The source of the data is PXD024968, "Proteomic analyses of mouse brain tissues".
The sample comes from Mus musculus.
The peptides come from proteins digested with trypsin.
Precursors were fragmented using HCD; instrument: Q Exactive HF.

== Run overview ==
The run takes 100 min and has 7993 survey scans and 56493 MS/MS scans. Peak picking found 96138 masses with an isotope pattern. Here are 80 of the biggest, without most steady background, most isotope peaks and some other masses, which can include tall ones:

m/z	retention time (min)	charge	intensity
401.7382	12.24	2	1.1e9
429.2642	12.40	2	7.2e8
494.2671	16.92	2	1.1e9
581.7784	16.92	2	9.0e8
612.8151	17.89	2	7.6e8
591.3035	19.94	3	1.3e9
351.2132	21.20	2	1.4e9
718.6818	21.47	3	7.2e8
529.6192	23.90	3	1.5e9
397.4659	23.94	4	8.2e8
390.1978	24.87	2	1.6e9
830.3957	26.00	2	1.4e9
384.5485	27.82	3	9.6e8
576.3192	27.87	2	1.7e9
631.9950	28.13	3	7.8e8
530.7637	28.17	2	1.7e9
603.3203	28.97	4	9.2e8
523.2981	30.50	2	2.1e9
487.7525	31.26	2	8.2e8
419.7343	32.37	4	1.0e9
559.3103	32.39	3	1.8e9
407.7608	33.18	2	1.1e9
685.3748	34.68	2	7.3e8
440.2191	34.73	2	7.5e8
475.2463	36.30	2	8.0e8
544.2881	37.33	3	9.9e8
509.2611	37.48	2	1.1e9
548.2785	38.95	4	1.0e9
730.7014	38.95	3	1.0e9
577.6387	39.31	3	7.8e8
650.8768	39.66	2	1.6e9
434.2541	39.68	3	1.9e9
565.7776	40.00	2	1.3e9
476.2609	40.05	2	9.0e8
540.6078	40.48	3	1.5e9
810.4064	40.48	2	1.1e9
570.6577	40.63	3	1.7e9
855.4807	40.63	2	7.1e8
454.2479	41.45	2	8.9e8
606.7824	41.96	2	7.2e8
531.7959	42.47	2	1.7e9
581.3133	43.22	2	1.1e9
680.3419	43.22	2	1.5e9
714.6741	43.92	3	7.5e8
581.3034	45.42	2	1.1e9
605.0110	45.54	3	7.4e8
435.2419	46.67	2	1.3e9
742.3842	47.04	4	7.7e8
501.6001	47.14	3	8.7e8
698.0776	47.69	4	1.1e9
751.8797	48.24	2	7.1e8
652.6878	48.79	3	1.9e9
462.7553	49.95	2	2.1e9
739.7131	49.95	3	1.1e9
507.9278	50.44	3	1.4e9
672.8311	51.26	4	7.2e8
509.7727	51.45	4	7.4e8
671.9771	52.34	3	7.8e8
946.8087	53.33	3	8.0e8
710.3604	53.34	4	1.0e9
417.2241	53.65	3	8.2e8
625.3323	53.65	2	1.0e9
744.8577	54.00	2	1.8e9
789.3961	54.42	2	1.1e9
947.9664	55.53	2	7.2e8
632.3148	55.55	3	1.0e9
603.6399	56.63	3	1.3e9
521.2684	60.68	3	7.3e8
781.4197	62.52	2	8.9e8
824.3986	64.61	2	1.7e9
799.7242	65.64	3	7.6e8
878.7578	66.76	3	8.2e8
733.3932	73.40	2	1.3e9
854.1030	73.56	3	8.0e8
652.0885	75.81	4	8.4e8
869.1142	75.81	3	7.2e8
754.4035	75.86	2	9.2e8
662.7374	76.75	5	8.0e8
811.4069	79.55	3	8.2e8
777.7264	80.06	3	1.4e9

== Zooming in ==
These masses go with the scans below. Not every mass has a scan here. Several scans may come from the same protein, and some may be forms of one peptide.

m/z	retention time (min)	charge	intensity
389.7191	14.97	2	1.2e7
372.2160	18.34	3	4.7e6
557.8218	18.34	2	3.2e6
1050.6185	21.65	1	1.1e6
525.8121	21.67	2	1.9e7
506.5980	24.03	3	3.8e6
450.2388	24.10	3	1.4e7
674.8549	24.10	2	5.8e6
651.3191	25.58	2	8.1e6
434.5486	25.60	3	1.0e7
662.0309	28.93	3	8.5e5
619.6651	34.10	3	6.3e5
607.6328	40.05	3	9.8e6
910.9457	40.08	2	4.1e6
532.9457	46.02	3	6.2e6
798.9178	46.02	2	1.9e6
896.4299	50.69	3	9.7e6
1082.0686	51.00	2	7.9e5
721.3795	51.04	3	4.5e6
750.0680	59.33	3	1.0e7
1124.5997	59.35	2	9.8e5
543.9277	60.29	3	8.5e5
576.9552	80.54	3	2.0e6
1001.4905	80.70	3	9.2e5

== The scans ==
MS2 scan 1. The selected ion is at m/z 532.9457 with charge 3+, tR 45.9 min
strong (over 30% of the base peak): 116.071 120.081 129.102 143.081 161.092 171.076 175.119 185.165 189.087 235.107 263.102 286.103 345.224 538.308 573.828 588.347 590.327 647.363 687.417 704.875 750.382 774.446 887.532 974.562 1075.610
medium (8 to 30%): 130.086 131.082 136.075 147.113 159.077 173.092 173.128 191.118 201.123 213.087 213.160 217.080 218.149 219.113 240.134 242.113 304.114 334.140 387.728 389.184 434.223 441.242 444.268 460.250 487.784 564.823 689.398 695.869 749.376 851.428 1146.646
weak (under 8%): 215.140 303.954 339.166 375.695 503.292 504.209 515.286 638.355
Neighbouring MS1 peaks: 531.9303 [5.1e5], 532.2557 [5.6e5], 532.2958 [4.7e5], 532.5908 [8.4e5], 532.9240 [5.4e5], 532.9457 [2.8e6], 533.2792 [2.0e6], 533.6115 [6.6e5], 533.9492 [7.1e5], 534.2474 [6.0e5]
Peak annotations: 175.12 y1; 345.22 y3; 460.25 y4; 588.35 y5; 687.42 y6; 774.45 y7; 387.73 y7^2+; 887.53 y8; 444.27 y8^2+; 974.56 y9; 487.78 y9^2+; 1075.61 y10; 538.31 y10^2+; 1146.65 y11; 573.83 y11^2+; 647.36 y12^2+; 704.88 y13^2+; 189.09 b2; 304.11 b3; 564.82 y11-H2O^2+; 638.36 y12-H2O^2+; 695.87 y13-H2O^2+; 171.08 b2-H2O; 286.10 b3-H2O; 504.21 b5-H2O; 161.09 a2; 173.09 internal AT; 173.13 internal SL-CO; 191.12 internal FA-CO; 201.12 internal SL; 217.08 internal TD; 219.11 internal FA; 235.11 internal DF-CO; 263.10 internal DF; 334.14 internal DFA; 120.08 imm F
Candidates:
  STDFATSLSVKDAVR (prob. 99%)

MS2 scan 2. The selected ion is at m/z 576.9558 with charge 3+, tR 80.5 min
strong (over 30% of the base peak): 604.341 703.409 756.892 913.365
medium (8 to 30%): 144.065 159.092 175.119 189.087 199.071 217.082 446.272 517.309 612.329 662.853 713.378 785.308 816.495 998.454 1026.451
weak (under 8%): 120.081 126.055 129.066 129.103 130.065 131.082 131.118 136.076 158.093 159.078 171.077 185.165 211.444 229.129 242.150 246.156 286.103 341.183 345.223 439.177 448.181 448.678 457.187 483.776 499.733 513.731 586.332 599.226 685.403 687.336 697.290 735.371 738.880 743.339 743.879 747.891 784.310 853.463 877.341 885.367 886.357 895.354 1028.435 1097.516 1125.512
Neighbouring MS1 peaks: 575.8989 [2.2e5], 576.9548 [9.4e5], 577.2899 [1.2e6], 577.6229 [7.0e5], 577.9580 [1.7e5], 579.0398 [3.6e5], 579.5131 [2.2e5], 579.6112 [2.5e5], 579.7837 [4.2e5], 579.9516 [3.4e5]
Peak annotations: nothing assigned
Candidates: none found

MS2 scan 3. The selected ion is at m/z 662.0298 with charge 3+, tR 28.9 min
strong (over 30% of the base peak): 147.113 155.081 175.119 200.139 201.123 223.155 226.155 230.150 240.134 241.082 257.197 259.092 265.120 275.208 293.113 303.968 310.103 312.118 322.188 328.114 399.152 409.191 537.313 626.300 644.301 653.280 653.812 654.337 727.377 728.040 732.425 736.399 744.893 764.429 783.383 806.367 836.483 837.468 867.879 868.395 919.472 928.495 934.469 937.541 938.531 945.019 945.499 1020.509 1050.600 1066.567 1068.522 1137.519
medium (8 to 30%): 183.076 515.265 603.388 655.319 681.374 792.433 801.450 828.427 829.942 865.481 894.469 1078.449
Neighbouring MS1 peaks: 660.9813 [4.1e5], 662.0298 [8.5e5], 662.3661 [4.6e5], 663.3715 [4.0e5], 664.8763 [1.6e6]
Peak annotations: 147.11 y1; 275.21 y2; 836.48 y7; 937.54 y8; 1050.60 y9; 928.50 y17^2+; 226.16 b2; 806.37 b8; 934.47 b9; 919.47 b17^2+; 257.20 y2-H2O; 644.30 b6-H2O; 515.27 b10-H2O^2+
Candidates:
  KPTYDGGSKITGYIVEKK (prob. 90%)

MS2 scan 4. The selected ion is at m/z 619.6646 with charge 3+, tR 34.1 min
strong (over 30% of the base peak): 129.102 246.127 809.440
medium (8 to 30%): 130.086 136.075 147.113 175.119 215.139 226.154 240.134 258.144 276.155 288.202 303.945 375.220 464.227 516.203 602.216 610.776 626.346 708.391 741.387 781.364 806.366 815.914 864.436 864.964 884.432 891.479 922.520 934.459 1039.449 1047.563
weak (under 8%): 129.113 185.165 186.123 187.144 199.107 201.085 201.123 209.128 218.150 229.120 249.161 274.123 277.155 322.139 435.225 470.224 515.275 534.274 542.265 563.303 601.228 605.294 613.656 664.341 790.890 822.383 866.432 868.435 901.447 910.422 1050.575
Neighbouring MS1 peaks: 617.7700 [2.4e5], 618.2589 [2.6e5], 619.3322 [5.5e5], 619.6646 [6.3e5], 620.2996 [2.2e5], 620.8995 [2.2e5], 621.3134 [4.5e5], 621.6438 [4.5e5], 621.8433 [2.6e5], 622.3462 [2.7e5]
Peak annotations: 147.11 y1; 276.16 y2; 375.22 y3; 708.39 y6; 809.44 y7; 922.52 y8; 626.35 y12^2+; 815.91 y15^2+; 864.44 y16^2+; 226.15 b2; 605.29 b5; 806.37 b8; 934.46 b9; 741.39 b14^2+; 129.10 y1-H2O; 130.09 y1-NH3; 258.14 y2-H2O; 209.13 b2-NH3; 515.28 b10-H2O^2+; 613.66 precursor-NH3^3+; 187.14 internal IT-CO; 199.11 internal PT; 201.12 internal VE-CO; 215.14 internal IT; 229.12 internal VE; 249.16 internal YI-CO; 277.16 internal YI; 322.14 internal TGY; 435.23 internal ITGY; 136.08 imm Y
Candidates:
  KPTYDGGSKITGYIVEK picked at isotope +1 (prob. 99%)

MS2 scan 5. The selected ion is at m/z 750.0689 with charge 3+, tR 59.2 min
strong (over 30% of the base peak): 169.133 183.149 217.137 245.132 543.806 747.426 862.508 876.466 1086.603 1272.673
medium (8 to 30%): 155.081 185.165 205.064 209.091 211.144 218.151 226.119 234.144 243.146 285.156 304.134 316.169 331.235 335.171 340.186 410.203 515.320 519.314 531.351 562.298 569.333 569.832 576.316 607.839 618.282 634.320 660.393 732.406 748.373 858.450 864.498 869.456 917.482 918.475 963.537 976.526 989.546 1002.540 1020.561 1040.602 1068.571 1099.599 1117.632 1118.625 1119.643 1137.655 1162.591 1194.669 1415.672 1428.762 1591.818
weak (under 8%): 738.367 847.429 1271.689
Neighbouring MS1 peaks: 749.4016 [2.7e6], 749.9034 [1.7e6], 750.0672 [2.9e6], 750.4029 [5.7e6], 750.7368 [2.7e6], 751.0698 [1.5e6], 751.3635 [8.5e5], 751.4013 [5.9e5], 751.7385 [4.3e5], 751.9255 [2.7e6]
Peak annotations: 218.15 y2; 331.24 y3; 531.35 y5; 660.39 y6; 747.43 y7; 876.47 y8; 989.55 y9; 1086.60 y10; 543.81 y10^2+; 1272.67 y12; 1428.76 y14; 1591.82 y15; 917.48 y17^2+; 1002.54 y19^2+; 245.13 b2; 316.17 b3; 976.53 b9; 1162.59 b11; 858.45 y8-H2O; 217.14 a2; 183.15 internal PL-CO; 211.14 internal PL; 243.15 internal NK; 285.16 internal AVN; 340.19 internal EPL
Candidates:
  IMAVNKYGVGEPLESESLIAK (prob. 99%)
Looks chimeric with: M[Oxidation]GVGPPLDSIPTVAK/2 at m/z 749.40, with 205.06 b2; 304.13 b3; 515.32 y5; 1040.60 y10; 1137.66 y11; 1194.67 y12

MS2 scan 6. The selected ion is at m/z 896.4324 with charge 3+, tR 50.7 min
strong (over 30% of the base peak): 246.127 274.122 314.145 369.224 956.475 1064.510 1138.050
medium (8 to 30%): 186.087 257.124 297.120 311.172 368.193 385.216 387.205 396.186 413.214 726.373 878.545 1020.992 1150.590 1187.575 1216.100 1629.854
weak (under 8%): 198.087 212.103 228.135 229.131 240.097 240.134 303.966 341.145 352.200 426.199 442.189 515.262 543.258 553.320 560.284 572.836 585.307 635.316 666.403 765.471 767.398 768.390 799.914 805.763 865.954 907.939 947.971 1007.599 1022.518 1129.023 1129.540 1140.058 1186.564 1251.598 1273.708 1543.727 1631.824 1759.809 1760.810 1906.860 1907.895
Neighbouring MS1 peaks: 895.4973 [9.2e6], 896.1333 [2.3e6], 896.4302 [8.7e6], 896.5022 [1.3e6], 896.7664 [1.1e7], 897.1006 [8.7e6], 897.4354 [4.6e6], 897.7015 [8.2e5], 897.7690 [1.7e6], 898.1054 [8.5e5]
Peak annotations: 369.22 y3; 726.37 y6; 585.31 y10^2+; 799.91 y15^2+; 907.94 y17^2+; 956.48 y18^2+; 1020.99 y19^2+; 1064.51 y20^2+; 1138.05 y21^2+; 1187.58 y22^2+; 1216.10 y23^2+; 1251.60 y24^2+; 186.09 b2; 257.12 b3; 314.15 b4; 413.21 b5; 560.28 b6; 352.20 y3-NH3; 947.97 y18-NH3^2+; 1129.02 y21-H2O^2+; 1129.54 y21-NH3^2+; 240.10 b3-NH3; 297.12 b4-NH3; 396.19 b5-NH3; 543.26 b6-NH3; 229.13 a3; 228.14 internal AGV
Candidates:
  NAAGVFSEPSESTGAITARDEVEPPR (prob. 90%)

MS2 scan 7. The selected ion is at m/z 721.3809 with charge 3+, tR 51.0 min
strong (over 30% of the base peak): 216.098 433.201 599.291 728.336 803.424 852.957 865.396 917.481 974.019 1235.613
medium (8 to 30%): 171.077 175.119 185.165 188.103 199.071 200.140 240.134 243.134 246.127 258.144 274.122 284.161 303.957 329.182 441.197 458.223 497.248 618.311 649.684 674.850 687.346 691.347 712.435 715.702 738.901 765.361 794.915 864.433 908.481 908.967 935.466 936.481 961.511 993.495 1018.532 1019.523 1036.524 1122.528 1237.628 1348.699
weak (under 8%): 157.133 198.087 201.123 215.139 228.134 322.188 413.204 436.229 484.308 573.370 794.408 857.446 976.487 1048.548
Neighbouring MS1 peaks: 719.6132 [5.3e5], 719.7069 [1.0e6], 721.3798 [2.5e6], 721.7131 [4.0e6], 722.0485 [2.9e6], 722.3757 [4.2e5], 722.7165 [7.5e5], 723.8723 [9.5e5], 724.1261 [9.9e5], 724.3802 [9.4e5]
Peak annotations: 175.12 y1; 322.19 y2; 436.23 y3; 599.29 y4; 728.34 y5; 865.40 y6; 433.20 y6^2+; 993.50 y7; 497.25 y7^2+; 1122.53 y8; 1235.61 y9; 618.31 y9^2+; 1348.70 y10; 674.85 y10^2+; 738.90 y11^2+; 803.42 y12^2+; 852.96 y13^2+; 917.48 y14^2+; 974.02 y15^2+; 649.68 y15^3+; 216.10 b2; 329.18 b3; 458.22 b4; 794.92 y12-NH3^2+; 908.48 y14-H2O^2+; 908.97 y14-NH3^2+; 198.09 b2-H2O; 199.07 b2-NH3; 441.20 b4-NH3; 188.10 a2; 715.70 precursor-NH3^3+; 200.14 internal NL-CO; 215.14 internal LE-CO; 228.13 internal NL; 240.13 internal EK-H2O; 243.13 internal LE; 258.14 internal EK
Candidates:
  TNLEVEKLLEKHEYNFR (prob. 99%)
Looks chimeric with: VLDRPGPPEGPLAVSDVTSEK/3 at m/z 721.71, with 765.36 y7; 864.43 y8; 935.47 y9; 961.51 b9; 1018.53 b10; 1048.55 y10

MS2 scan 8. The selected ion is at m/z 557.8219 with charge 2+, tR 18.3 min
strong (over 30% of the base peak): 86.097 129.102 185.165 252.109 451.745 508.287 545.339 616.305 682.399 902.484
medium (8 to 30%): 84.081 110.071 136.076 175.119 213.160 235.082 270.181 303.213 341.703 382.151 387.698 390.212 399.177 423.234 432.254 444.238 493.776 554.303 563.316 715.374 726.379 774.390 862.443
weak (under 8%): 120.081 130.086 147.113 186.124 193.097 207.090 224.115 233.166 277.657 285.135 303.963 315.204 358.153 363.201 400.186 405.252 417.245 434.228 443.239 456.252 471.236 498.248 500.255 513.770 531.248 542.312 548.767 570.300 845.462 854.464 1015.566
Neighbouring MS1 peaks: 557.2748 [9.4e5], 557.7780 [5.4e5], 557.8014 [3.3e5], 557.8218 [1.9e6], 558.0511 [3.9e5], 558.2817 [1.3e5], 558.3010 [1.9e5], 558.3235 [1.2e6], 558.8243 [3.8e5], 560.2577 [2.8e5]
Peak annotations: 147.11 y1; 303.21 y2; 432.25 y3; 545.34 y4; 682.40 y5; 341.70 y5^2+; 845.46 y6; 423.23 y6^2+; 902.48 y7; 451.75 y7^2+; 1015.57 y8; 508.29 y8^2+; 213.16 b2; 270.18 b3; 570.30 b5; 129.10 y1-H2O; 130.09 y1-NH3; 185.17 a2; 542.31 a5; 358.15 internal GYH; 471.24 internal IGYH; 84.08 imm K-NH3; 86.10 imm L/I; 110.07 imm H; 136.08 imm Y
Candidates:
  VIGYHLERK (prob. 99%)

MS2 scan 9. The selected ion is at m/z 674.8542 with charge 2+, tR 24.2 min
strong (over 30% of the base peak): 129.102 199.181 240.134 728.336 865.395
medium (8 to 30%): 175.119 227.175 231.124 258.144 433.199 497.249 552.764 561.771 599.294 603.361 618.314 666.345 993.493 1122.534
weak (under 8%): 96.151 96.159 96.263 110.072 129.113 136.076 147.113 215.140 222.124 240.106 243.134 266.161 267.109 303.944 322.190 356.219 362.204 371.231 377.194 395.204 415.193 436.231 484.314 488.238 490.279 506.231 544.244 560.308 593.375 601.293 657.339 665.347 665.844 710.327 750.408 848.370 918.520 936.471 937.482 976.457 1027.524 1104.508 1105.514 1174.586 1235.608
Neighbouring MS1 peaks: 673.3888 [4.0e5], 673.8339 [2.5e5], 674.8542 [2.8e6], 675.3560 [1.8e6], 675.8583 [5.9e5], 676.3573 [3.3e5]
Against scan 7, the neutral mass is about 813.43 Da lighter. Shared peaks include scan 7's y5, y6, y6^2+, y7, y7^2+, y8, y9 and y9^2+.
Peak annotations: 175.12 y1; 322.19 y2; 436.23 y3; 599.29 y4; 728.34 y5; 865.40 y6; 433.20 y6^2+; 993.49 y7; 497.25 y7^2+; 1122.53 y8; 561.77 y8^2+; 1235.61 y9; 618.31 y9^2+; 227.18 b2; 356.22 b3; 484.31 b4; 750.41 b6; 1027.52 b8; 1174.59 b9; 710.33 y5-H2O; 848.37 y6-NH3; 976.46 y7-NH3; 488.24 y7-H2O^2+; 1105.51 y8-NH3; 552.76 y8-H2O^2+; 603.36 b5-H2O; 199.18 a2; 665.84 precursor-H2O^2+; 666.35 precursor-NH3^2+; 215.14 internal LE-CO; 240.13 internal EK-H2O; 243.13 internal LE; 258.14 internal EK; 266.16 internal KH; 267.11 internal HE; 371.23 internal LEK; 377.19 internal EKH-H2O; 395.20 internal EKH; 110.07 imm H; 129.11 imm R; 136.08 imm Y
Candidates:
  LLEKHEYNFR (prob. 99%)

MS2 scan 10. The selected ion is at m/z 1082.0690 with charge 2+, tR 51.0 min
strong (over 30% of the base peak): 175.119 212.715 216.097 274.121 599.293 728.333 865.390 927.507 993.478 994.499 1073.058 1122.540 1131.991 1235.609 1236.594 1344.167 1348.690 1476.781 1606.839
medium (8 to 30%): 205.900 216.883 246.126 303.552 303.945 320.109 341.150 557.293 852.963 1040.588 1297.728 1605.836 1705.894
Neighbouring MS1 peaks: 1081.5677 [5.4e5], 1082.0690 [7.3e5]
Peak annotations: 175.12 y1; 599.29 y4; 728.33 y5; 865.39 y6; 993.48 y7; 1122.54 y8; 1235.61 y9; 1348.69 y10; 1476.78 y11; 1605.84 y12; 852.96 y13^2+; 216.10 b2; 557.29 b5; 927.51 b8; 1040.59 b9; 1297.73 b11; 994.50 b16^2+; 1073.06 precursor-NH3^2+; 1606.84 y12 13C
Candidates:
  TNLEVEKLLEKHEYNFR picked at isotope +1 (prob. 99%)

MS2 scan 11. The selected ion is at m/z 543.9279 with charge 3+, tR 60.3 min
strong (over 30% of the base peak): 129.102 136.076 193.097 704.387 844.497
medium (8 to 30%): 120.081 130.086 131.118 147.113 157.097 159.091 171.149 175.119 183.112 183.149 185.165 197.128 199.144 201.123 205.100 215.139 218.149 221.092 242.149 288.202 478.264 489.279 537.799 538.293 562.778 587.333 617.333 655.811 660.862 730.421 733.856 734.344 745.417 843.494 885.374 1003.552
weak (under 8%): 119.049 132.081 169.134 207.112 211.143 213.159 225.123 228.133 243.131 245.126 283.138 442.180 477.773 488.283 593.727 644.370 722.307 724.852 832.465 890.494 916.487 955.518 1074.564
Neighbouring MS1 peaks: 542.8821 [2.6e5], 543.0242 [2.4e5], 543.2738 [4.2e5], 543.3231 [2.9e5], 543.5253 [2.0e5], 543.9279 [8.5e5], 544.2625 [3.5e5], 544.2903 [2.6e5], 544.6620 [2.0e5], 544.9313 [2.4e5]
Peak annotations: 147.11 y1; 218.15 y2; 562.78 y10^2+; 655.81 y12^2+; 733.86 y14^2+; 221.09 b2; 129.10 y1-H2O; 130.09 y1-NH3; 201.12 y2-NH3; 724.85 y14-H2O^2+; 193.10 a2; 136.08 imm Y
Candidates:
  YGVGEPLESESLIAK + a potassium ion in place of a proton (+37.956 Da) (site open) (prob. 40%)

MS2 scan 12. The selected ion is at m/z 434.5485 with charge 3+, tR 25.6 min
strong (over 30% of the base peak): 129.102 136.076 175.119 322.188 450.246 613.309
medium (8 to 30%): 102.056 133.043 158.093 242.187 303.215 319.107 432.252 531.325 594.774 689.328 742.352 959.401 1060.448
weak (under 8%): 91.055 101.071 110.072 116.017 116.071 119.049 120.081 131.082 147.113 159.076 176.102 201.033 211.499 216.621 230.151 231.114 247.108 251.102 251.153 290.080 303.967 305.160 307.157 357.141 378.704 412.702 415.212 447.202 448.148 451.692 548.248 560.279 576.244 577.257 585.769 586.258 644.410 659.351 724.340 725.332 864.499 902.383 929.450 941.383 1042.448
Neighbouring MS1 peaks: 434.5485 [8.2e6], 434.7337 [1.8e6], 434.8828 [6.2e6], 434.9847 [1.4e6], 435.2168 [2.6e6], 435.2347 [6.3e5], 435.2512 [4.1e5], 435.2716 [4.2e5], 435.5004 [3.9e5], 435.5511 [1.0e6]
Peak annotations: 175.12 y1; 322.19 y2; 450.25 y3; 613.31 y4; 307.16 y4^2+; 742.35 y5; 902.38 y6; 451.69 y6^2+; 959.40 y7; 1060.45 y8; 594.77 y9^2+; 242.19 b2; 560.28 b5; 689.33 b6; 158.09 y1-NH3; 305.16 y2-NH3; 724.34 y5-H2O; 725.33 y5-NH3; 941.38 y7-H2O; 1042.45 y8-H2O; 585.77 y9-H2O^2+; 586.26 y9-NH3^2+; 131.08 internal TG-CO; 159.08 internal TG; 230.15 internal KT; 290.08 internal C[Carbamidomethyl]E; 319.11 internal TGC[Carbamidomethyl]; 447.20 internal KTGC[Carbamidomethyl]; 448.15 internal TGC[Carbamidomethyl]E; 101.07 imm Q; 102.06 imm E; 120.08 imm F; 133.04 imm C(cam); 136.08 imm Y
Candidates:
  LKTGC[Carbamidomethyl]EYQFR (prob. 99%)

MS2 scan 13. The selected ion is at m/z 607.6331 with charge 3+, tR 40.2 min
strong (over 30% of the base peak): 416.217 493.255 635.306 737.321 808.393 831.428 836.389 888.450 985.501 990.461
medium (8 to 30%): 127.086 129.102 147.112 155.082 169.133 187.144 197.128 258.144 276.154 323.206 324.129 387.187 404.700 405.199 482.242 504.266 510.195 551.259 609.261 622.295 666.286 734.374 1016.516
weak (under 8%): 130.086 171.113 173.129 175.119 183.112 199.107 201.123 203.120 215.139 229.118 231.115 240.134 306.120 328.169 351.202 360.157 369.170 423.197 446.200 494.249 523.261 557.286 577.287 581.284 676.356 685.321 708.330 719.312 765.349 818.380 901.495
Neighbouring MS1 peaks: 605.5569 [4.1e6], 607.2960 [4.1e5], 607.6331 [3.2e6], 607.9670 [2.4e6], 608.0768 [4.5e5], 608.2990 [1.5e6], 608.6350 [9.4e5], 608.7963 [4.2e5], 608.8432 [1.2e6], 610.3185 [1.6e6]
Peak annotations: 147.11 y1; 276.15 y2; 405.20 y3; 504.27 y4; 635.31 y5; 734.37 y6; 831.43 y7; 416.22 y7^2+; 888.45 y8; 985.50 y9; 493.26 y9^2+; 551.26 b6; 622.30 b7; 737.32 b8; 836.39 b9; 990.46 b11; 129.10 y1-H2O; 130.09 y1-NH3; 258.14 y2-H2O; 387.19 y3-H2O; 719.31 b8-H2O; 360.16 b8-H2O^2+; 818.38 b9-H2O; 523.26 a6; 808.39 a9; 127.09 internal PG-CO; 155.08 internal PG; 169.13 internal VP-CO; 197.13 internal VP; 201.12 internal VE-CO; 203.12 internal VM-CO; 229.12 internal VE; 231.12 internal VM; 306.12 internal GEH-H2O; 324.13 internal GEH; 328.17 internal PVM; 351.20 internal VPGP; 423.20 internal VGEH; 482.24 internal PGPVM; 685.32 internal PVMVEE
Candidates:
  AGVGEHADVPGPVMVEEK (prob. 99%)

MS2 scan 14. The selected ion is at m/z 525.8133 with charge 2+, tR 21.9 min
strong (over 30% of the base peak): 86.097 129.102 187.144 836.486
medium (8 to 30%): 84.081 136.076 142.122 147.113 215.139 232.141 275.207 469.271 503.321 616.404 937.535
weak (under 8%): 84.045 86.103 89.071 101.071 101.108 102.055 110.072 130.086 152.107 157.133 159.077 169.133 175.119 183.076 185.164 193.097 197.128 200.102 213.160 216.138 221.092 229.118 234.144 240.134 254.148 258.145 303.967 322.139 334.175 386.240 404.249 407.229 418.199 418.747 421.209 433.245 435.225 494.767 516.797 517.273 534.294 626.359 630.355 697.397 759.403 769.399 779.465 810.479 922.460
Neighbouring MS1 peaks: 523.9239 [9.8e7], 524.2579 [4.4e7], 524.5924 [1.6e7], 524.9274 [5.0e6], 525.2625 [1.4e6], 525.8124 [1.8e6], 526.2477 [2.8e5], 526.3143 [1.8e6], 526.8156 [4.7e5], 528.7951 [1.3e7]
Relative to scan 3, this peptide measures about 933.46 Da lighter. The peaks in common include scan 3's y1, y2, y7 and y8.
Peak annotations: 147.11 y1; 275.21 y2; 404.25 y3; 503.32 y4; 616.40 y5; 779.47 y6; 836.49 y7; 418.75 y7^2+; 937.54 y8; 469.27 y8^2+; 215.14 b2; 435.23 b4; 129.10 y1-H2O; 130.09 y1-NH3; 386.24 y3-H2O; 197.13 b2-H2O; 254.15 b3-H2O; 187.14 a2; 407.23 a4; 159.08 internal TG; 185.16 internal IV-CO; 193.10 internal GY-CO; 213.16 internal IV; 221.09 internal GY; 229.12 internal VE; 240.13 internal EK-H2O; 258.15 internal EK; 322.14 internal TGY; 334.18 internal GYI; 433.25 internal GYIV; 84.05 imm E-H2O; 84.08 imm K-NH3; 86.10 imm L/I; 101.11 imm K; 102.06 imm E; 136.08 imm Y
Candidates:
  ITGYIVEKK (prob. 99%)
Looks chimeric with: KYEIVADGR/2 at m/z 525.78, with 175.12 y1; 232.14 y2; 421.21 b3; 517.27 y5; 534.29 b4; 630.36 y6; 759.40 y7; 922.46 y8

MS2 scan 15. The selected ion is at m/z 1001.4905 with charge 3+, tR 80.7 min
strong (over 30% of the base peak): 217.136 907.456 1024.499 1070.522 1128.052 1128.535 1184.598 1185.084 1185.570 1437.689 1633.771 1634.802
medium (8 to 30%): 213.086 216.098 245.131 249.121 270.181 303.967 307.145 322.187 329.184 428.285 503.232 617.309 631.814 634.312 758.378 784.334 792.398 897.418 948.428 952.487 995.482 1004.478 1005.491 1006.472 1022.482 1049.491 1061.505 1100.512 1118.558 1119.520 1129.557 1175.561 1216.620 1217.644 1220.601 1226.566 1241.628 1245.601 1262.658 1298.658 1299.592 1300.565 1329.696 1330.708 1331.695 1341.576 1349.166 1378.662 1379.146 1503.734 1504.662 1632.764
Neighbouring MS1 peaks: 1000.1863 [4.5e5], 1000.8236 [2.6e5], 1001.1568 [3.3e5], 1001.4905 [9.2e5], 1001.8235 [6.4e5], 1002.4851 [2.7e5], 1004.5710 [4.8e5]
Peak annotations: 322.19 y2; 907.46 y6; 1022.48 y7; 1634.80 y13; 1128.54 y18^2+; 1185.08 y19^2+; 1241.63 y20^2+; 1298.66 y21^2+; 1349.17 y22^2+; 634.31 b6; 1004.48 y7-H2O; 1119.52 y18-H2O^2+; 503.23 b5-H2O; 995.48 precursor-H2O^3+; 329.18 internal TNI
Candidates:
  ASFTNIIDTQ[Deamidated]FEVTGLLEDHRYEFR (prob. 30%)

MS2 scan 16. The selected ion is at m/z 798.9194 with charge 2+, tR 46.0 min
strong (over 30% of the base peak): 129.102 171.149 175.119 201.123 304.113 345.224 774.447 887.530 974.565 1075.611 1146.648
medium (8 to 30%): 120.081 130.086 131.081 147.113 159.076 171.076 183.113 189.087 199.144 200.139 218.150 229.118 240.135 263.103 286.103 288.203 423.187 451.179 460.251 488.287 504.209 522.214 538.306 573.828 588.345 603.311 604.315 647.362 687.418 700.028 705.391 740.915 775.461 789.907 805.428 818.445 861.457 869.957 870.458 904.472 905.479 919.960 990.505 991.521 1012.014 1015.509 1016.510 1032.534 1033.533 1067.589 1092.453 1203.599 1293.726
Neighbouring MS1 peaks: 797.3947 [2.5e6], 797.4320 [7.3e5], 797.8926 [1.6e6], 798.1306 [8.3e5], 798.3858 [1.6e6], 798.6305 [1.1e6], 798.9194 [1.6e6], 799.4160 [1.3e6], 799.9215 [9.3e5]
Same neutral mass as scan 1, in a different charge state and at about the same time. Shared peaks include scan 1's y7, y8, y9, y10, y10^2+, y11, y11^2+ and y12^2+.
Peak annotations: 175.12 y1; 345.22 y3; 460.25 y4; 588.35 y5; 687.42 y6; 774.45 y7; 887.53 y8; 974.57 y9; 1075.61 y10; 538.31 y10^2+; 1146.65 y11; 573.83 y11^2+; 1293.73 y12; 647.36 y12^2+; 189.09 b2; 304.11 b3; 451.18 b4; 522.21 b5; 171.08 b2-H2O; 286.10 b3-H2O; 504.21 b5-H2O; 423.19 a4; 789.91 precursor-H2O^2+; 183.11 internal SL-H2O; 201.12 internal SL; 263.10 internal DF; 120.08 imm F
Candidates:
  STDFATSLSVKDAVR (prob. 90%)

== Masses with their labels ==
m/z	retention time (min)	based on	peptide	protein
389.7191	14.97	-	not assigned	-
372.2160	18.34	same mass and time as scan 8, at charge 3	VIGYHLERK	Ttn
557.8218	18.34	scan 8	VIGYHLERK	Ttn
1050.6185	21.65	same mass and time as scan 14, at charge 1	ITGYIVEKK	Ttn
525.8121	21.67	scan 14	ITGYIVEKK	Ttn
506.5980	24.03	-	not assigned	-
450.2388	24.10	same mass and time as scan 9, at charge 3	LLEKHEYNFR	Ttn
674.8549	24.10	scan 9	LLEKHEYNFR	Ttn
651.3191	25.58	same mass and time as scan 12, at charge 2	LKTGC[Carbamidomethyl]EYQFR	Ttn
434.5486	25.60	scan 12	LKTGC[Carbamidomethyl]EYQFR	Ttn
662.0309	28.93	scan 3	KPTYDGGSKITGYIVEKK	Ttn
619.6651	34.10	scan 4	KPTYDGGSKITGYIVEK picked at isotope +1	Ttn
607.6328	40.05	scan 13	AGVGEHADVPGPVMVEEK	Ttn
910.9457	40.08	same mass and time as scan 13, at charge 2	AGVGEHADVPGPVMVEEK	Ttn
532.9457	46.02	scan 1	STDFATSLSVKDAVR	Ttn
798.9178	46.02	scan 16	STDFATSLSVKDAVR	Ttn
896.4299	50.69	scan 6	NAAGVFSEPSESTGAITARDEVEPPR	Ttn
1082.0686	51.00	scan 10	TNLEVEKLLEKHEYNFR picked at isotope +1	Ttn
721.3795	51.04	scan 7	TNLEVEKLLEKHEYNFR	Ttn
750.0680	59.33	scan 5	IMAVNKYGVGEPLESESLIAK	Ttn
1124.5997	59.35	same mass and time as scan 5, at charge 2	IMAVNKYGVGEPLESESLIAK	Ttn
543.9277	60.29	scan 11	YGVGEPLESESLIAK, carrying a potassium ion in place of a proton (+37.956 Da) at an undetermined site (only a guess)	Ttn, if the peptide is right
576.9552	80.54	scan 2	not assigned	-
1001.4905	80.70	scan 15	ASFTNIIDTQ[Deamidated]FEVTGLLEDHRYEFR (only a guess)	Ttn, if the peptide is right

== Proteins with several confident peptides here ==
- Scans 1, 3, 4, 5, 6, 7, 8, 9, 10, 12, 13, 14 and 16: 11 peptides of Titin (Ttn, A2ASS6). These scans cover residues 24094-24103, 24161-24169, 24250-24267, 24306-24331, 24383-24397, 24500-24520, 24685-24701 and 24708-24725 of its 35213 residues. Scans 11 and 15 may belong here too.